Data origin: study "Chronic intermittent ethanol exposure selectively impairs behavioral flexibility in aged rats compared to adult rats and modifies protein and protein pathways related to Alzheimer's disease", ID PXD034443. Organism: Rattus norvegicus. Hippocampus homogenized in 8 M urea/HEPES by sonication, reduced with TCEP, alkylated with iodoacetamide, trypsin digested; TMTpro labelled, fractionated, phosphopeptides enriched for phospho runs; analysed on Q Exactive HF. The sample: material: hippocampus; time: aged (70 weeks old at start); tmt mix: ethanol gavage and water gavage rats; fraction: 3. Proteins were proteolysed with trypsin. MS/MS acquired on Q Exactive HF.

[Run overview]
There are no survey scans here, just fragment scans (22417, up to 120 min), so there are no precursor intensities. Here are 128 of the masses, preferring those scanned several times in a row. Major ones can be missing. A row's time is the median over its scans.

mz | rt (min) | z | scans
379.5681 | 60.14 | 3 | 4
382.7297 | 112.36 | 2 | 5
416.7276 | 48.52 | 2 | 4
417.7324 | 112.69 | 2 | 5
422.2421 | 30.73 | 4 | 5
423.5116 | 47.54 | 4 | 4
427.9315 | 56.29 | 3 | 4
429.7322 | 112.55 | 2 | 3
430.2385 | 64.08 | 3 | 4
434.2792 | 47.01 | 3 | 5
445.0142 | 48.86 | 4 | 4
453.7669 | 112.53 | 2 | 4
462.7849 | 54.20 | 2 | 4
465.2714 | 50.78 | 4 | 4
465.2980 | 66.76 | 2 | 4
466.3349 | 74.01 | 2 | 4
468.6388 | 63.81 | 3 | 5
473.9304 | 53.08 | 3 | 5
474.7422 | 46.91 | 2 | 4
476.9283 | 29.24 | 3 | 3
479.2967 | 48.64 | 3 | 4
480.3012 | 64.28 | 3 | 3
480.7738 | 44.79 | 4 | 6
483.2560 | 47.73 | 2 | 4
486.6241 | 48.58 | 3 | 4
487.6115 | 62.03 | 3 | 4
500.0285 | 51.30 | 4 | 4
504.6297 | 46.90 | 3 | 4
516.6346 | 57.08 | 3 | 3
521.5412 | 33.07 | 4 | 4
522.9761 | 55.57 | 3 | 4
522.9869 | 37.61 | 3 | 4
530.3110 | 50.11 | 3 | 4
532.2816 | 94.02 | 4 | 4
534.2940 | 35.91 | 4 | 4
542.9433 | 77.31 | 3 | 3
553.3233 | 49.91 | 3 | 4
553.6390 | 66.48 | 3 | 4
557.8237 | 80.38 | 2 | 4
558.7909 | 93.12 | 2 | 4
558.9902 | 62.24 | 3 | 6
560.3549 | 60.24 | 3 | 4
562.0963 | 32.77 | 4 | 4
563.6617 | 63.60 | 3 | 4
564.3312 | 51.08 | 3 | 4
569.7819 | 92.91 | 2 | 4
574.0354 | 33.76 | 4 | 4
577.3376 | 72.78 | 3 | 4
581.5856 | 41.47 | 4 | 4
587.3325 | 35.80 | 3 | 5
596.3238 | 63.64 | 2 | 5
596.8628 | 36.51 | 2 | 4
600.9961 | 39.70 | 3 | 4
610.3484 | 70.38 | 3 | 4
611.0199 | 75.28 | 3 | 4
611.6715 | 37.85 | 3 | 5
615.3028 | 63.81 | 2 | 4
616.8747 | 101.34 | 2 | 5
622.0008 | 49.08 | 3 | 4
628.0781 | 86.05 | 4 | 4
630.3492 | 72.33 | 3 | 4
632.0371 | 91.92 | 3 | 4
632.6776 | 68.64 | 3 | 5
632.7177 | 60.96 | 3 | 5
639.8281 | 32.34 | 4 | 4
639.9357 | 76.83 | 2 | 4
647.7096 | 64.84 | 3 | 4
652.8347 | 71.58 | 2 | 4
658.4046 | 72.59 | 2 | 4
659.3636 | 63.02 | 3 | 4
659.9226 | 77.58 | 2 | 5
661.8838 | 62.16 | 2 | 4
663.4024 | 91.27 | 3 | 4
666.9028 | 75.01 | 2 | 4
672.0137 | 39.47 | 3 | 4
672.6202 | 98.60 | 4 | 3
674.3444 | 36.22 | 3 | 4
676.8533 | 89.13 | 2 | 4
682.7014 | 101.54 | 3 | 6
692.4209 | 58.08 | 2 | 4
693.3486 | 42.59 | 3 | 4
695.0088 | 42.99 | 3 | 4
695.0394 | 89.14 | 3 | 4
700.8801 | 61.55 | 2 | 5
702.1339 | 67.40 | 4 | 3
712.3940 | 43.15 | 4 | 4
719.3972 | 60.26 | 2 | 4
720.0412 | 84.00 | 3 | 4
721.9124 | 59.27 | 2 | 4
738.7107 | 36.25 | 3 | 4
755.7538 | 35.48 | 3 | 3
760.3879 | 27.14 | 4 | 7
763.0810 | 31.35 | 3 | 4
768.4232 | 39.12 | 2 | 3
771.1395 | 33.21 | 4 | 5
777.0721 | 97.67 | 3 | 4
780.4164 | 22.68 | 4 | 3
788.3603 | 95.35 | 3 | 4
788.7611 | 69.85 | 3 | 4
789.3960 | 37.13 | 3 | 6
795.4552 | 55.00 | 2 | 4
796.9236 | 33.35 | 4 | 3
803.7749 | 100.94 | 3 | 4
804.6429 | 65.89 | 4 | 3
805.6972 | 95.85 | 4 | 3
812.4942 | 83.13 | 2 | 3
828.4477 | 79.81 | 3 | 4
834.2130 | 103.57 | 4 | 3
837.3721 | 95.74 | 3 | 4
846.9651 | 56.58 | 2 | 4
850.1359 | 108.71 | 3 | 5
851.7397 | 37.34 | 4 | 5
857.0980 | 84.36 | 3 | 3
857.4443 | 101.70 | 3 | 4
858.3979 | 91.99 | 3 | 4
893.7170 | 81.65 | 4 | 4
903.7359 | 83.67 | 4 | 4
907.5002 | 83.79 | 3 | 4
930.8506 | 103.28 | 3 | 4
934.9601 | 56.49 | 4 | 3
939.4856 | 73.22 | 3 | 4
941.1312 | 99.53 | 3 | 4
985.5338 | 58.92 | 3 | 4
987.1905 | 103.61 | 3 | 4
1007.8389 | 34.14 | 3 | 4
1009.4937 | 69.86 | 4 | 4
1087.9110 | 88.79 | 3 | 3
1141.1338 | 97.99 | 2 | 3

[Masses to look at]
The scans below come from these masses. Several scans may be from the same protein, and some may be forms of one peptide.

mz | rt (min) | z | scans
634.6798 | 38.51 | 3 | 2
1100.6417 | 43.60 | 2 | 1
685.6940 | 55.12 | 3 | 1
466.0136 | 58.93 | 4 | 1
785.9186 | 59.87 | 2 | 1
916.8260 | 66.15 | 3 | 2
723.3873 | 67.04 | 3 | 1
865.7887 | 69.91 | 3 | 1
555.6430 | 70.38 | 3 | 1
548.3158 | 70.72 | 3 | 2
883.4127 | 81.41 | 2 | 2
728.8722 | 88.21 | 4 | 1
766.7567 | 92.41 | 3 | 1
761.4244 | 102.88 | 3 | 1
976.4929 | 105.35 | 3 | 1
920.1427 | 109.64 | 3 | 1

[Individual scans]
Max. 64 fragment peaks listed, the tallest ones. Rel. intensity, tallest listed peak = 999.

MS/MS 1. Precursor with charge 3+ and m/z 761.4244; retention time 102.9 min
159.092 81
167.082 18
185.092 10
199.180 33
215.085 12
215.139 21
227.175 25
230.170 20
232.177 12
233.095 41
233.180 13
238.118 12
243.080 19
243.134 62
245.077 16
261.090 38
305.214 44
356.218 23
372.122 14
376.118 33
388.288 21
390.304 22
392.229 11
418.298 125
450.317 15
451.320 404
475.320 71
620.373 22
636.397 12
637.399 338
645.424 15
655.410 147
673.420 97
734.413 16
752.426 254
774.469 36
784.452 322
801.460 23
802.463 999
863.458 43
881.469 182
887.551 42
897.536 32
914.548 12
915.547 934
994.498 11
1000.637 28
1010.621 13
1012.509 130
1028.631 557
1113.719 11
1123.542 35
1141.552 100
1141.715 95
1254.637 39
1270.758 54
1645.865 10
Assigned peaks:
y1 451.320
y2 637.399
y3 752.426
y4 881.469
y5 1012.509
y6 1141.552
y7 1254.637
b1 418.298
b2 475.320
b4 673.420
b5 802.463
b6 915.547
b7 1028.631
b8 1141.715
b9 1270.758
b12 1645.865
y2-NH3 620.373
y3-H2O 734.413
y4-H2O 863.458
y5-H2O 994.498
y6-H2O 1123.542
b4-H2O 655.410
b5-H2O 784.452
b6-H2O 897.536
b7-H2O 1010.621
a1 390.304
a4 645.424
a5 774.469
a6 887.551
a7 1000.637
a8 1113.719
int LL-CO 199.180
int EL-CO 215.139
int LL 227.175
int EM-CO 233.095
int EM-H2O 243.080
int EL 243.134
int ED 245.077
int EM 261.090
int ELL 356.218
int MED 376.118
imm W 159.092
whole tag 305.214
Shortlist:
* (tmtpro)-IGPTELLIEMEDWK(tmtpro): very high, 99%
Source protein: Fibrinogen beta chain (Fgb, P14480)

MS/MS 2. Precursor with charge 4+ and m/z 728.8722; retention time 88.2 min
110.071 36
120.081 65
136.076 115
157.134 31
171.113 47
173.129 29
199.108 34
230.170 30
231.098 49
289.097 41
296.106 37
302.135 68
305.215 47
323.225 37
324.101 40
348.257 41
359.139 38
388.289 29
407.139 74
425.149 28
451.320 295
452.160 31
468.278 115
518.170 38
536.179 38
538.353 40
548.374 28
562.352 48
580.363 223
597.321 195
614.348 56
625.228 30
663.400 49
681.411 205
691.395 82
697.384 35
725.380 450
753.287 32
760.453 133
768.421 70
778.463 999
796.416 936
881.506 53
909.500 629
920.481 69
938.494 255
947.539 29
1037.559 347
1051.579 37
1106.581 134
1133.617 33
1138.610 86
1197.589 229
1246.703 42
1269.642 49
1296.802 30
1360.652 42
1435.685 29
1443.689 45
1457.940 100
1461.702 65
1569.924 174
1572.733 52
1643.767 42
Assigned peaks:
y1 451.320
y2 580.363
y3 681.411
y4 778.463
y5 938.494
y6 1051.579
y7 1138.610
b1 468.278
b2 597.321
b3 725.380
b4 796.416
b5 909.500
b6 1037.559
b7 1197.589
b8 1360.652
b9 1461.702
y2-H2O 562.352
y3-H2O 663.400
y4-H2O 760.453
y5-H2O 920.481
b9-H2O 1443.689
b10-H2O 1572.733
b11-H2O 1643.767
a3 697.384
a4 768.421
a5 881.506
int PT-CO 171.113
int PT 199.108
int TE 231.098
int QC(cam) 289.097
int C(cam)Y-CO 296.106
int TEA 302.135
int C(cam)Y 324.101
int C(cam)PT 359.139
int C(cam)YT-H2O 407.139
int C(cam)YT 425.149
int QC(cam)Y 452.160
imm Y 136.076
whole tag 305.215
Shortlist:
* (tmtpro)-YEQAIQC(cam)YTEAISLC(cam)PTEK(tmtpro): very high, 99%
Source protein: Mitochondrial import receptor subunit TOM70 (Tomm70, Q75Q39)

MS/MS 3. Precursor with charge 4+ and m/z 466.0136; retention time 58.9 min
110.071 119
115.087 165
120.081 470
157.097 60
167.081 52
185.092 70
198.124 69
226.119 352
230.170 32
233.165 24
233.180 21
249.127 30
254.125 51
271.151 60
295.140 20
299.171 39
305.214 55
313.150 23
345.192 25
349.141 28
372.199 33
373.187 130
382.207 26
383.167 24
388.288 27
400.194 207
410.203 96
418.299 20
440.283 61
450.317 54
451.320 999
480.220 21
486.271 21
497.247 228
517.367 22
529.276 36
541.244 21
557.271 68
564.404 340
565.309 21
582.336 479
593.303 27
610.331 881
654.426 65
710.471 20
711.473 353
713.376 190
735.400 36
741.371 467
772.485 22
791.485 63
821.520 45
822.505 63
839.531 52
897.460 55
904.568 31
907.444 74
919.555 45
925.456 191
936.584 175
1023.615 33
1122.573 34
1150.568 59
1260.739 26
Assigned peaks:
y1 451.320
y2 564.404
y3 711.473
y4 839.531
y5 936.584
y6 1023.615
b2 271.151
b3 400.194
b4 497.247
b4^2 249.127
b5 610.331
b6 741.371
b8 925.456
b10 1150.568
y4-H2O 821.520
y4-NH3 822.505
y5-NH3 919.555
b2-NH3 254.125
b3-NH3 383.167
b4-NH3 480.220
b5-NH3 593.303
b8-H2O 907.444
a3 372.199
a5 582.336
a6 713.376
a8 897.460
a10 1122.573
int PS-CO 157.097
int PS-H2O 167.081
int PS 185.092
int PQ-CO 198.124
int PQ 226.119
int SPQ-H2O 295.140
int SPQ 313.150
int PQF 373.187
int PSPQ 410.203
int PQFI 486.271
int PSPQF 557.271
imm F 120.081
whole tag 305.214
Shortlist:
* NREPLMPSPQFIK(tmtpro): very high, 99%
Source protein: Mitochondrial import receptor subunit TOM70 (Tomm70, Q75Q39)

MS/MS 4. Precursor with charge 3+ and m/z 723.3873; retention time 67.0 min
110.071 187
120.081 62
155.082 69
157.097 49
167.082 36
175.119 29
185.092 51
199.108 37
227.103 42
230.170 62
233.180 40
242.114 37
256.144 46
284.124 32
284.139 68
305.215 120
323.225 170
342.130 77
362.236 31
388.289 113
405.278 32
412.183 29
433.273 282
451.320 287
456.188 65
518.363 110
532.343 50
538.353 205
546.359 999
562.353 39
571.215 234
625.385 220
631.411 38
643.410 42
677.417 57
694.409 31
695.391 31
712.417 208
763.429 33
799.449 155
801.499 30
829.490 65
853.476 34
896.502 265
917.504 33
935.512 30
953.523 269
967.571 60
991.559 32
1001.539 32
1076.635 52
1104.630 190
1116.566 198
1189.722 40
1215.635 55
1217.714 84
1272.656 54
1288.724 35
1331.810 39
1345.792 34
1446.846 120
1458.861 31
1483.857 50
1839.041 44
Assigned peaks:
y1 451.320
y2 538.353
y3 625.385
y4 712.417
y5 799.449
y6 896.502
y7 953.523
b1 362.236
b2 433.273
b3 546.359
b4 643.410
b5 829.490
b7 1001.539
b8 1116.566
b9 1215.635
b10 1272.656
y4-H2O 694.409
y4-NH3 695.391
y7-H2O 935.512
a2 405.278
a3 518.363
a5 801.499
int GP 155.082
int VG 157.097
int PS-H2O 167.082
int PS 185.092
int GPS 242.114
int PW-CO 256.144
int PW 284.139
int PWGN(deam) 456.188
int PWGN(deam)D 571.215
whole tag 305.215
Shortlist:
* (tmtpro)-GAIPWGN(deam)DVGPSSSSK(tmtpro): very high, 98%
Source protein: Arf-GAP with SH3 domain, ANK repeat and PH domain-containing protein 1 (Asap1, Q1AAU6)

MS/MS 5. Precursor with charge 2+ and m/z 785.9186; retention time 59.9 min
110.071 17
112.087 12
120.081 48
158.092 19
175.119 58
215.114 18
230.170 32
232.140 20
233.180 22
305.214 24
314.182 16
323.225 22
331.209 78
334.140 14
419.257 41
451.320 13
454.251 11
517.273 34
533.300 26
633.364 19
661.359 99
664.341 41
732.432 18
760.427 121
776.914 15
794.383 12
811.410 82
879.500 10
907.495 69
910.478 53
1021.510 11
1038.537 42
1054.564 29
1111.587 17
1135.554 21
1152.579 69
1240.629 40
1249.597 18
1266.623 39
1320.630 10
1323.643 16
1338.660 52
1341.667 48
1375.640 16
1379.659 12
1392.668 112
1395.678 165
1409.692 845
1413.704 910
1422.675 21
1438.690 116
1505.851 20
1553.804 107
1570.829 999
Assigned peaks:
y1 175.119
y2 232.140
y3 331.209
y5 517.273
y6 664.341
y7 811.410
y8 910.478
y9 1038.537
y10 1152.579
b1 419.257
b2 533.300
b3 661.359
b4 760.427
b5 907.495
b6 1054.564
b7 1111.587
b8 1240.629
y1-NH3 158.092
y2-NH3 215.114
y3-NH3 314.182
y7-NH3 794.383
y9-NH3 1021.510
y10-NH3 1135.554
a3 633.364
a4 732.432
a5 879.500
precursor-H2O^2 776.914
precursor 1570.829
int FGE 334.140
imm R-NH3 112.087
imm F 120.081
whole tag 305.214
Shortlist:
* (tmtpro)-NNQVFFGEVGR: very high, 99%
Source protein: Mitoguardin 2 (Miga2, A6JTY1)

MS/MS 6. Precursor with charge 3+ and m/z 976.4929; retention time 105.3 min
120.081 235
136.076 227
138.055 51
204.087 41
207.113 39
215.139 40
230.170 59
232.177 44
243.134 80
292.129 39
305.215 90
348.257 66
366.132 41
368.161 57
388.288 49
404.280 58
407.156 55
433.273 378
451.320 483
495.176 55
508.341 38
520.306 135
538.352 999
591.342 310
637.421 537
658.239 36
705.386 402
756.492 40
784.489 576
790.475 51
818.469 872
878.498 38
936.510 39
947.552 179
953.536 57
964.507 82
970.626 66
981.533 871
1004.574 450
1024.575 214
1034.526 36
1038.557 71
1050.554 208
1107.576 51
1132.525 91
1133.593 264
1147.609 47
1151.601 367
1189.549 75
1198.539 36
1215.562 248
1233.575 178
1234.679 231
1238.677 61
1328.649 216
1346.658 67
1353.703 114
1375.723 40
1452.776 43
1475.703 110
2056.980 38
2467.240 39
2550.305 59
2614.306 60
Assigned peaks:
y1 451.320
y2 538.352
y3 637.421
y4 784.489
y5 947.552
y6 1004.574
y8 1238.677
y9 1353.703
y10 1452.776
b1 433.273
b2 520.306
b3 591.342
b4 705.386
b5 818.469
b6 981.533
b7 1132.525
b8 1233.575
b9 1346.658
b10 1475.703
b6-NH3 964.507
b8-H2O 1215.562
b9-H2O 1328.649
a5 790.475
a6 953.536
int TL 215.139
int LE 243.134
int SFG 292.129
int C(triox)TL 366.132
int FGY 368.161
int DSFG 407.156
int C(triox)TLE 495.176
imm F 120.081
imm Y 136.076
whole tag 305.215
Shortlist:
* (tmtpro)-QSANLYC(triox)TLEVDSFGYFVSK(tmtpro): high, 90%
Source protein: Active breakpoint cluster region-related protein (Abr, A0A0G2JTR4)

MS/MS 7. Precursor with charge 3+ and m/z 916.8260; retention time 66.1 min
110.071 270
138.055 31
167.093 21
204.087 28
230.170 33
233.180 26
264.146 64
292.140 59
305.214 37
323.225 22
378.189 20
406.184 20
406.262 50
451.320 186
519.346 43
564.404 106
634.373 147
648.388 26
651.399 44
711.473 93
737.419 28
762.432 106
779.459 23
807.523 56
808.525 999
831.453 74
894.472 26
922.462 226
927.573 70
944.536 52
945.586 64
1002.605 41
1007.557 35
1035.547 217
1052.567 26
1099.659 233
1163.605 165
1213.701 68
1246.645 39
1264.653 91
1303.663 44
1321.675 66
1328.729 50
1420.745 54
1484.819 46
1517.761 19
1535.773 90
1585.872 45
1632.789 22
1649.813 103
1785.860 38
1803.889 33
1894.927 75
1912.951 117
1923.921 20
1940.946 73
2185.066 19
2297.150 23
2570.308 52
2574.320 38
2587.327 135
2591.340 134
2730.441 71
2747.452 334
Assigned peaks:
y1 451.320
y2 564.404
y3 711.473
y4 808.525
y5 945.586
y6 1002.605
y7 1099.659
y8 1213.701
y9 1328.729
y11 1484.819
y12 1585.872
b1 406.262
b2 519.346
b3 634.373
b4 762.432
b5 922.462
b6 1035.547
b7 1163.605
b8 1264.653
b9 1321.675
b10 1420.745
b11 1535.773
b12 1649.813
b14 1803.889
b15 1940.946
b17 2185.066
b8-H2O 1246.645
b9-H2O 1303.663
b11-H2O 1517.761
b12-NH3 1632.789
b15-NH3 1923.921
a5 894.472
a6 1007.557
a15 1912.951
int PGH 292.140
int NPGH 406.184
imm H 110.071
whole tag 305.214
Shortlist:
* (tmtpro)-TLDQC(cam)IQTGVDNPGHPFIK(tmtpro): very high, 99%
Source protein: Creatine kinase U-type, mitochondrial (Ckmt1, P25809) (or a close relative)

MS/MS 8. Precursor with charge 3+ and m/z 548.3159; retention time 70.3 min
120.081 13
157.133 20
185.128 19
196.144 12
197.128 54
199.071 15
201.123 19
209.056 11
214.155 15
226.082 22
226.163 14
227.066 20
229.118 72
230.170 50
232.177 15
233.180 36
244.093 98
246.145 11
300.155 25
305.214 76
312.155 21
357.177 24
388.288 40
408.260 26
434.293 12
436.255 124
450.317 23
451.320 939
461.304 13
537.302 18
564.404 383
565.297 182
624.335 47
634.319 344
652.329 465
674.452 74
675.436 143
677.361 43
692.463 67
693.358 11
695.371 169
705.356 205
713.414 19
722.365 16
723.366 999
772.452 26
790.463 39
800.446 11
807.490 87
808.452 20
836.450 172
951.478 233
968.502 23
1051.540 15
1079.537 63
Assigned peaks:
y1 451.320
y1^2 226.163
y2 564.404
y3 692.463
y4 807.490
b1 436.255
b2 565.297
b3 652.329
b4 723.366
b5 836.450
b6 951.478
b7 1079.537
y1-NH3 434.293
y3-H2O 674.452
y3-NH3 675.436
y4-NH3 790.463
b3-H2O 634.319
b4-H2O 705.356
a1 408.260
a2 537.302
a3 624.335
a4 695.371
a5 808.452
a7 1051.540
int AL-CO 157.133
int AL 185.128
int LD-CO 201.123
int LD 229.118
int DQ 244.093
int ALD 300.155
int LDQ 357.177
whole tag 305.214
Shortlist:
* (tmtpro)-MESALDQLK(tmtpro): very high, 99%
Source protein: Transaldolase (Taldo1, Q9EQS0)

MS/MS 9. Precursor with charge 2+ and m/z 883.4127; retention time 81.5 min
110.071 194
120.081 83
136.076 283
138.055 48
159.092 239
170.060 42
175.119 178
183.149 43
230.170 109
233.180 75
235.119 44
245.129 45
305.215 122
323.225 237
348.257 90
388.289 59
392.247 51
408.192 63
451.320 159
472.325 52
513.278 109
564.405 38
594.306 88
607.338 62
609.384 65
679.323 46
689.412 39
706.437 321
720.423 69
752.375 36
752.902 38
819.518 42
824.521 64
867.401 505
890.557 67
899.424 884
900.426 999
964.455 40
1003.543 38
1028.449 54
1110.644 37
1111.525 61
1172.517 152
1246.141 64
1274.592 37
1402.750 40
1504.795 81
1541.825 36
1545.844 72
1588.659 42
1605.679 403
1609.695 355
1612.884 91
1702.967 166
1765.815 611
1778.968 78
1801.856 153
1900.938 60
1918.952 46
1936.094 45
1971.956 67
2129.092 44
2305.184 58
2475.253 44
Assigned peaks:
y1 175.119
y6 899.424
y9 1172.517
b1 392.247
b3 594.306
b5 752.375
b6 867.401
b7 964.455
b8 1111.525
b9 1274.592
precursor 1765.815
int PFY 408.192
imm F 120.081
imm Y 136.076
imm W 159.092
whole tag 305.215
y6 isotope 900.426
Shortlist:
* (tmtpro)-SSDSADPFYWMR: very high, 99%
Source protein: Protein transport protein Sec61 subunit alpha isoform 1 (Sec61a1, P61621)

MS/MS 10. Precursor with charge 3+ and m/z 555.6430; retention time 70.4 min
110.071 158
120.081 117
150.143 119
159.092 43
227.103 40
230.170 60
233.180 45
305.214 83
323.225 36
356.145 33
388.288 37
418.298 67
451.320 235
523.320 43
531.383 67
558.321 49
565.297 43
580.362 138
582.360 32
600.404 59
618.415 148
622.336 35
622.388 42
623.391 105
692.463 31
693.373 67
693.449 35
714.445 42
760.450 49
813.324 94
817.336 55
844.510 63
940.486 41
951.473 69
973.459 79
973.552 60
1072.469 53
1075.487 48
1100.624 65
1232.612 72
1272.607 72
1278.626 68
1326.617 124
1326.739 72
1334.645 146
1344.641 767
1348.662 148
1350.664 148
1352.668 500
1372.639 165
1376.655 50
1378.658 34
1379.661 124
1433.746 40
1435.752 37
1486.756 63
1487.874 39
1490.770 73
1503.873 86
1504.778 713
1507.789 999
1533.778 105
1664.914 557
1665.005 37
Assigned peaks: none made
Shortlist: no reliable match

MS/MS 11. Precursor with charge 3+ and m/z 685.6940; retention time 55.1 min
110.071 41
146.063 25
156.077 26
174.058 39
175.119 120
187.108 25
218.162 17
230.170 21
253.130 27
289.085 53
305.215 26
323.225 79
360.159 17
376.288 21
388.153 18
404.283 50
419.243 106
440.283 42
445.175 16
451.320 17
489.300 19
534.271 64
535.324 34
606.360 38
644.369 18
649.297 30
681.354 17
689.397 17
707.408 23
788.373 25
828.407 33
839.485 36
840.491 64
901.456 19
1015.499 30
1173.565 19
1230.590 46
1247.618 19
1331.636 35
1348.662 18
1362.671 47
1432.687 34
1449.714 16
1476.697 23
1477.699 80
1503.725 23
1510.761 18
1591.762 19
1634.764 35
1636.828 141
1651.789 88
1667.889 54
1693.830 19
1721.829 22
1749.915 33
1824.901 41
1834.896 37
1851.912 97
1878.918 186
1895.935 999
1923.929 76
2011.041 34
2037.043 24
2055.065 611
Assigned peaks:
y1 175.119
y3 419.243
y4 534.271
y5 649.297
y11 1247.618
y12 1348.662
y13 1449.714
y15 1651.789
b1 404.283
b2 535.324
b3 606.360
b4 707.408
b13 1636.828
b14 1749.915
y6-NH3 788.373
y7-NH3 901.456
y8-NH3 1015.499
y10-NH3 1173.565
y11-NH3 1230.590
y12-NH3 1331.636
y13-NH3 1432.687
y14-NH3 1503.725
y15-NH3 1634.764
b4-H2O 689.397
a1 376.288
precursor 2055.065
int DIM 360.159
whole tag 305.215
Shortlist:
* (tmtpro)-VMATTGGTNLRDDIMR: very high, 99%
Source protein: Probable ATP-dependent RNA helicase DDX6 (Ddx6, D3ZD73)

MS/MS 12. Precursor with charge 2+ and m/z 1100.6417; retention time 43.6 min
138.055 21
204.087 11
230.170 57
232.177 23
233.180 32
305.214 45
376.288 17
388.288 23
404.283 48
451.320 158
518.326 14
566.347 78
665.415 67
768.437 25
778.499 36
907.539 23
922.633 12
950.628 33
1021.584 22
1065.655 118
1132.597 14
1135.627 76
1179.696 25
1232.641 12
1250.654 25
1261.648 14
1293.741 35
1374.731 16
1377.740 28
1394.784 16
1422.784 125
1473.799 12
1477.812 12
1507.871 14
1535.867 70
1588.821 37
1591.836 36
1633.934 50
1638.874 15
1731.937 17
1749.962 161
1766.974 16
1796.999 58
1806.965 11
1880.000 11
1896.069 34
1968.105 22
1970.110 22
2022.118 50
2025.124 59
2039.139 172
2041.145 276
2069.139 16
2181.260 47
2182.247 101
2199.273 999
Assigned peaks:
y1 451.320
y2 566.347
y3 665.415
y4 778.499
y5 907.539
y6 1021.584
y7 1135.627
y8 1250.654
y10 1796.999
b1 404.283
b2 518.326
b3 950.628
b4 1065.655
b5 1179.696
b6 1293.741
b7 1422.784
b8 1535.867
b8^2 768.437
b10 1749.962
y8-H2O 1232.641
b10-H2O 1731.937
a1 376.288
a3 922.633
a7 1394.784
a8 1507.871
whole tag 305.214
Shortlist:
* (tmtpro)-VNK(tmtpro)DNNEIVDK(tmtpro): very high, 99%
Source protein: Active breakpoint cluster region-related protein (Abr, A0A0G2JTR4)

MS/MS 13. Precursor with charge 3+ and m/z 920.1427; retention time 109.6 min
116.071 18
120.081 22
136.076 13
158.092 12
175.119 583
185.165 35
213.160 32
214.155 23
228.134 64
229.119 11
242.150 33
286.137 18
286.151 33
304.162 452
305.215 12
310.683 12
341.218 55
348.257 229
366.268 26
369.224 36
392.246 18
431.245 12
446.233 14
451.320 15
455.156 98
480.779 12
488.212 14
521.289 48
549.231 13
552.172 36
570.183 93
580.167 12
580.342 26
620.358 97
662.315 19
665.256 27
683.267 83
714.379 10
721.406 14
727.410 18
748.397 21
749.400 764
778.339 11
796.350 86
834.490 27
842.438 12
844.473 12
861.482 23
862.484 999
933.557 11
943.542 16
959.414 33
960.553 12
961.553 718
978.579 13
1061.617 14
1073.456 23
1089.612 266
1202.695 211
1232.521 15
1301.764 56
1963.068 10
Assigned peaks:
y1 175.119
y2 304.162
y3 455.156
y4 570.183
y5 683.267
y6 796.350
y7 959.414
y8 1073.456
b1 392.246
b2 521.289
b3 620.358
b4 749.400
b5 862.484
b6 961.553
b7 1089.612
b8 1202.695
b9 1301.764
b15 1963.068
y1-NH3 158.092
y2-H2O 286.151
y4-H2O 552.172
y5-H2O 665.256
y6-H2O 778.339
b5-H2O 844.473
b6-H2O 943.542
a4 721.406
a5 834.490
a6 933.557
a7 1061.617
int LV-CO 185.165
int LV 213.160
int QL-CO 214.155
int VQ 228.134
int EV 229.119
int QL 242.150
int IDG 286.137
int LVQ 341.218
imm Y 136.076
whole tag 305.215
Shortlist:
* (tmtpro)-SEVELVQLVIDGVNYLIDC(triox)ER: high, 90%
Source protein: Creatine kinase U-type, mitochondrial (Ckmt1, P25809)

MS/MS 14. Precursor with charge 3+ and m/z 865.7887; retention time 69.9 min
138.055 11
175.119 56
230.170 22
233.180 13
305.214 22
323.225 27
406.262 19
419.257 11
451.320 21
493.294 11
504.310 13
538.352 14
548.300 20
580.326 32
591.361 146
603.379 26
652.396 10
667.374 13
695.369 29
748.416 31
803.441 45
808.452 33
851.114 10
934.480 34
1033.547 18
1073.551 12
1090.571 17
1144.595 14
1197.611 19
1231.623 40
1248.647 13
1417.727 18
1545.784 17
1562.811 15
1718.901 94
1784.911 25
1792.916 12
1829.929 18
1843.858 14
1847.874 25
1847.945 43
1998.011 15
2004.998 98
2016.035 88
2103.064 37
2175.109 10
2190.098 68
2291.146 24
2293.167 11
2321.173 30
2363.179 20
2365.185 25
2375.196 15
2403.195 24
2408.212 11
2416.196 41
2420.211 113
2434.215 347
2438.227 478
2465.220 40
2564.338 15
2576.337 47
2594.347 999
Assigned peaks:
y1 175.119
y5 591.361
y7 803.441
y15 1562.811
y17 1718.901
y18 1847.945
y20 2016.035
y21 2103.064
y22 2190.098
b1 406.262
b2 493.294
b3 580.326
b5 748.416
b7 934.480
b8 1033.547
b9 1090.571
b11 1248.647
b16 1792.916
b18 2004.998
b20 2175.109
y15-NH3 1545.784
y18-H2O 1829.929
y20-H2O 1998.011
b9-NH3 1073.551
b11-NH3 1231.623
whole tag 305.214
Shortlist:
* (tmtpro)-TSSPAQ(deam)GVGASVSAMRPDLGFVR: very high, 98%
Source protein: Plasmolipin (Pllp, P47987)

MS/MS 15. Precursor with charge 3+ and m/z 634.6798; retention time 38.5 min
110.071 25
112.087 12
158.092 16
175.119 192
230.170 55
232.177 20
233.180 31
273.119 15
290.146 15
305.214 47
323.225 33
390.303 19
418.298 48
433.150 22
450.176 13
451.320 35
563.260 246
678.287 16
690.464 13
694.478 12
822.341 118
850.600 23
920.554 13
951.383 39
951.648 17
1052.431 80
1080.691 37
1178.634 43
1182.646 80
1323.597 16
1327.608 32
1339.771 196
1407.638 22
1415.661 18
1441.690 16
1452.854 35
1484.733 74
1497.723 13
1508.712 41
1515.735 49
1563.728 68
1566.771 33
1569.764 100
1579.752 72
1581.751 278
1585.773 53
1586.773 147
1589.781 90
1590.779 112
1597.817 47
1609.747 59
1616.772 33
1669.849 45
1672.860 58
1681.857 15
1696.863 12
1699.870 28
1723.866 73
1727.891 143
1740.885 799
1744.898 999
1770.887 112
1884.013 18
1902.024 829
Assigned peaks:
y1 175.119
y2 290.146
y3 450.176
y4 563.260
y5 678.287
y7 822.341
y8 951.383
y9 1052.431
y10 1484.733
b1 418.298
b2 850.600
b3 951.648
b4 1080.691
b7 1339.771
b8 1452.854
y1-NH3 158.092
y2-NH3 273.119
y3-NH3 433.150
a1 390.303
precursor 1902.024
imm R-NH3 112.087
whole tag 305.214
Shortlist:
* (tmtpro)-LK(tmtpro)TEGSDLC(cam)DR: very high, 99%
Source protein: Dolichyl-diphosphooligosaccharide--protein glycosyltransferase subunit 1 (Rpn1, P07153)

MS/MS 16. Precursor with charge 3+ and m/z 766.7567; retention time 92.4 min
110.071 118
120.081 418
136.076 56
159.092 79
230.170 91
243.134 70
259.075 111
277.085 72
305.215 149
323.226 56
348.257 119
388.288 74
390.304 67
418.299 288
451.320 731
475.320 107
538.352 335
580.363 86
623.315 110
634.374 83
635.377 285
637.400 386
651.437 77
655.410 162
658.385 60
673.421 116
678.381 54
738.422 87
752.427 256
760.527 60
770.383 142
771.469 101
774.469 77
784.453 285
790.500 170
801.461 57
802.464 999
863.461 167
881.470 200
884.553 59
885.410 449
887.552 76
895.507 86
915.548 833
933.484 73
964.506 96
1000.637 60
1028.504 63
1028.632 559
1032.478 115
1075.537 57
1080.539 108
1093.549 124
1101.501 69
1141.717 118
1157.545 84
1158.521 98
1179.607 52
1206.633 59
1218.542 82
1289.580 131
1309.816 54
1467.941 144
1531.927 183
Compared with scan 1, this peptide measures about 16.00 Da heavier. Shared peaks include scan 1's b5, b6, b7, b8, y1, y2, y3 and y4. Moved by the same mass: that scan's y5 to 1028.504, y6 to 1157.545.
Assigned peaks:
y1 451.320
y2 637.400
y3 752.427
y4 881.470
y5 1028.504
y6 1157.545
b1 418.299
b2 475.320
b4 673.421
b5 802.464
b6 915.548
b7 1028.632
b8 1141.717
y4-H2O 863.461
y5-CH4SO 964.506
y6-CH4SO 1093.549
y7-CH4SO 1206.633
b4-H2O 655.410
b5-H2O 784.453
a1 390.304
a5 774.469
a6 887.552
a7 1000.637
int EL 243.134
int EM(ox)-H2O 259.075
int EM(ox) 277.085
imm W 159.092
whole tag 305.215
Shortlist:
* (tmtpro)-IGPTELLIEM(ox)EDWK(tmtpro): very high, 99%
Source protein: Fibrinogen beta chain (Fgb, P14480)

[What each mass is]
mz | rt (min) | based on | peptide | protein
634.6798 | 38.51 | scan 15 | (tmtpro)-LK(tmtpro)TEGSDLC(cam)DR | Rpn1
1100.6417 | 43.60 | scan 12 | (tmtpro)-VNK(tmtpro)DNNEIVDK(tmtpro) | Abr
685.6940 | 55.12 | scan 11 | (tmtpro)-VMATTGGTNLRDDIMR | Ddx6
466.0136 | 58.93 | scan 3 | NREPLMPSPQFIK(tmtpro) | Tomm70
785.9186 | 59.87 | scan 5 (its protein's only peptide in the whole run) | (tmtpro)-NNQVFFGEVGR | Miga2 (rests on one peptide)
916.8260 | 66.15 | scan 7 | (tmtpro)-TLDQC(cam)IQTGVDNPGHPFIK(tmtpro) | Ckmt1 (or a close relative)
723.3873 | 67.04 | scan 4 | (tmtpro)-GAIPWGN(deam)DVGPSSSSK(tmtpro) | Asap1
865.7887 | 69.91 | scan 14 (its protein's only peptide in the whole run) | (tmtpro)-TSSPAQ(deam)GVGASVSAMRPDLGFVR | Pllp (rests on one peptide)
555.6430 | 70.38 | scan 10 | no label | -
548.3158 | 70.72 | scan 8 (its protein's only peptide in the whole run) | (tmtpro)-MESALDQLK(tmtpro) | Taldo1 (rests on one peptide)
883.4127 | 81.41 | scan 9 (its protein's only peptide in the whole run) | (tmtpro)-SSDSADPFYWMR | Sec61a1 (rests on one peptide)
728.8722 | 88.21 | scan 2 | (tmtpro)-YEQAIQC(cam)YTEAISLC(cam)PTEK(tmtpro) | Tomm70
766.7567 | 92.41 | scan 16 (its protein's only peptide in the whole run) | (tmtpro)-IGPTELLIEM(ox)EDWK(tmtpro) | Fgb (rests on one peptide)
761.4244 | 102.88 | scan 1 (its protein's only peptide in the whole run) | (tmtpro)-IGPTELLIEMEDWK(tmtpro) | Fgb (rests on one peptide)
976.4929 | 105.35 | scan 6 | (tmtpro)-QSANLYC(triox)TLEVDSFGYFVSK(tmtpro) | Abr
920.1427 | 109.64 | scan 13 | (tmtpro)-SEVELVQLVIDGVNYLIDC(triox)ER | Ckmt1

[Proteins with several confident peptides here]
- Scans 2 and 3: 2 peptides of Mitochondrial import receptor subunit TOM70 (Tomm70, Q75Q39). These scans cover residues 132-150 and 248-260 of its 610 residues.
- Scans 6 and 12: 2 peptides of Active breakpoint cluster region-related protein (Abr, A0A0G2JTR4). These scans cover residues 518-537 and 579-589 of its 859 residues.
- Scans 7 and 13: 2 peptides of Creatine kinase U-type, mitochondrial (Ckmt1, P25809). These scans cover residues 86-104 and 379-399 of its 418 residues. 1 of the peptides could also come from a close relative.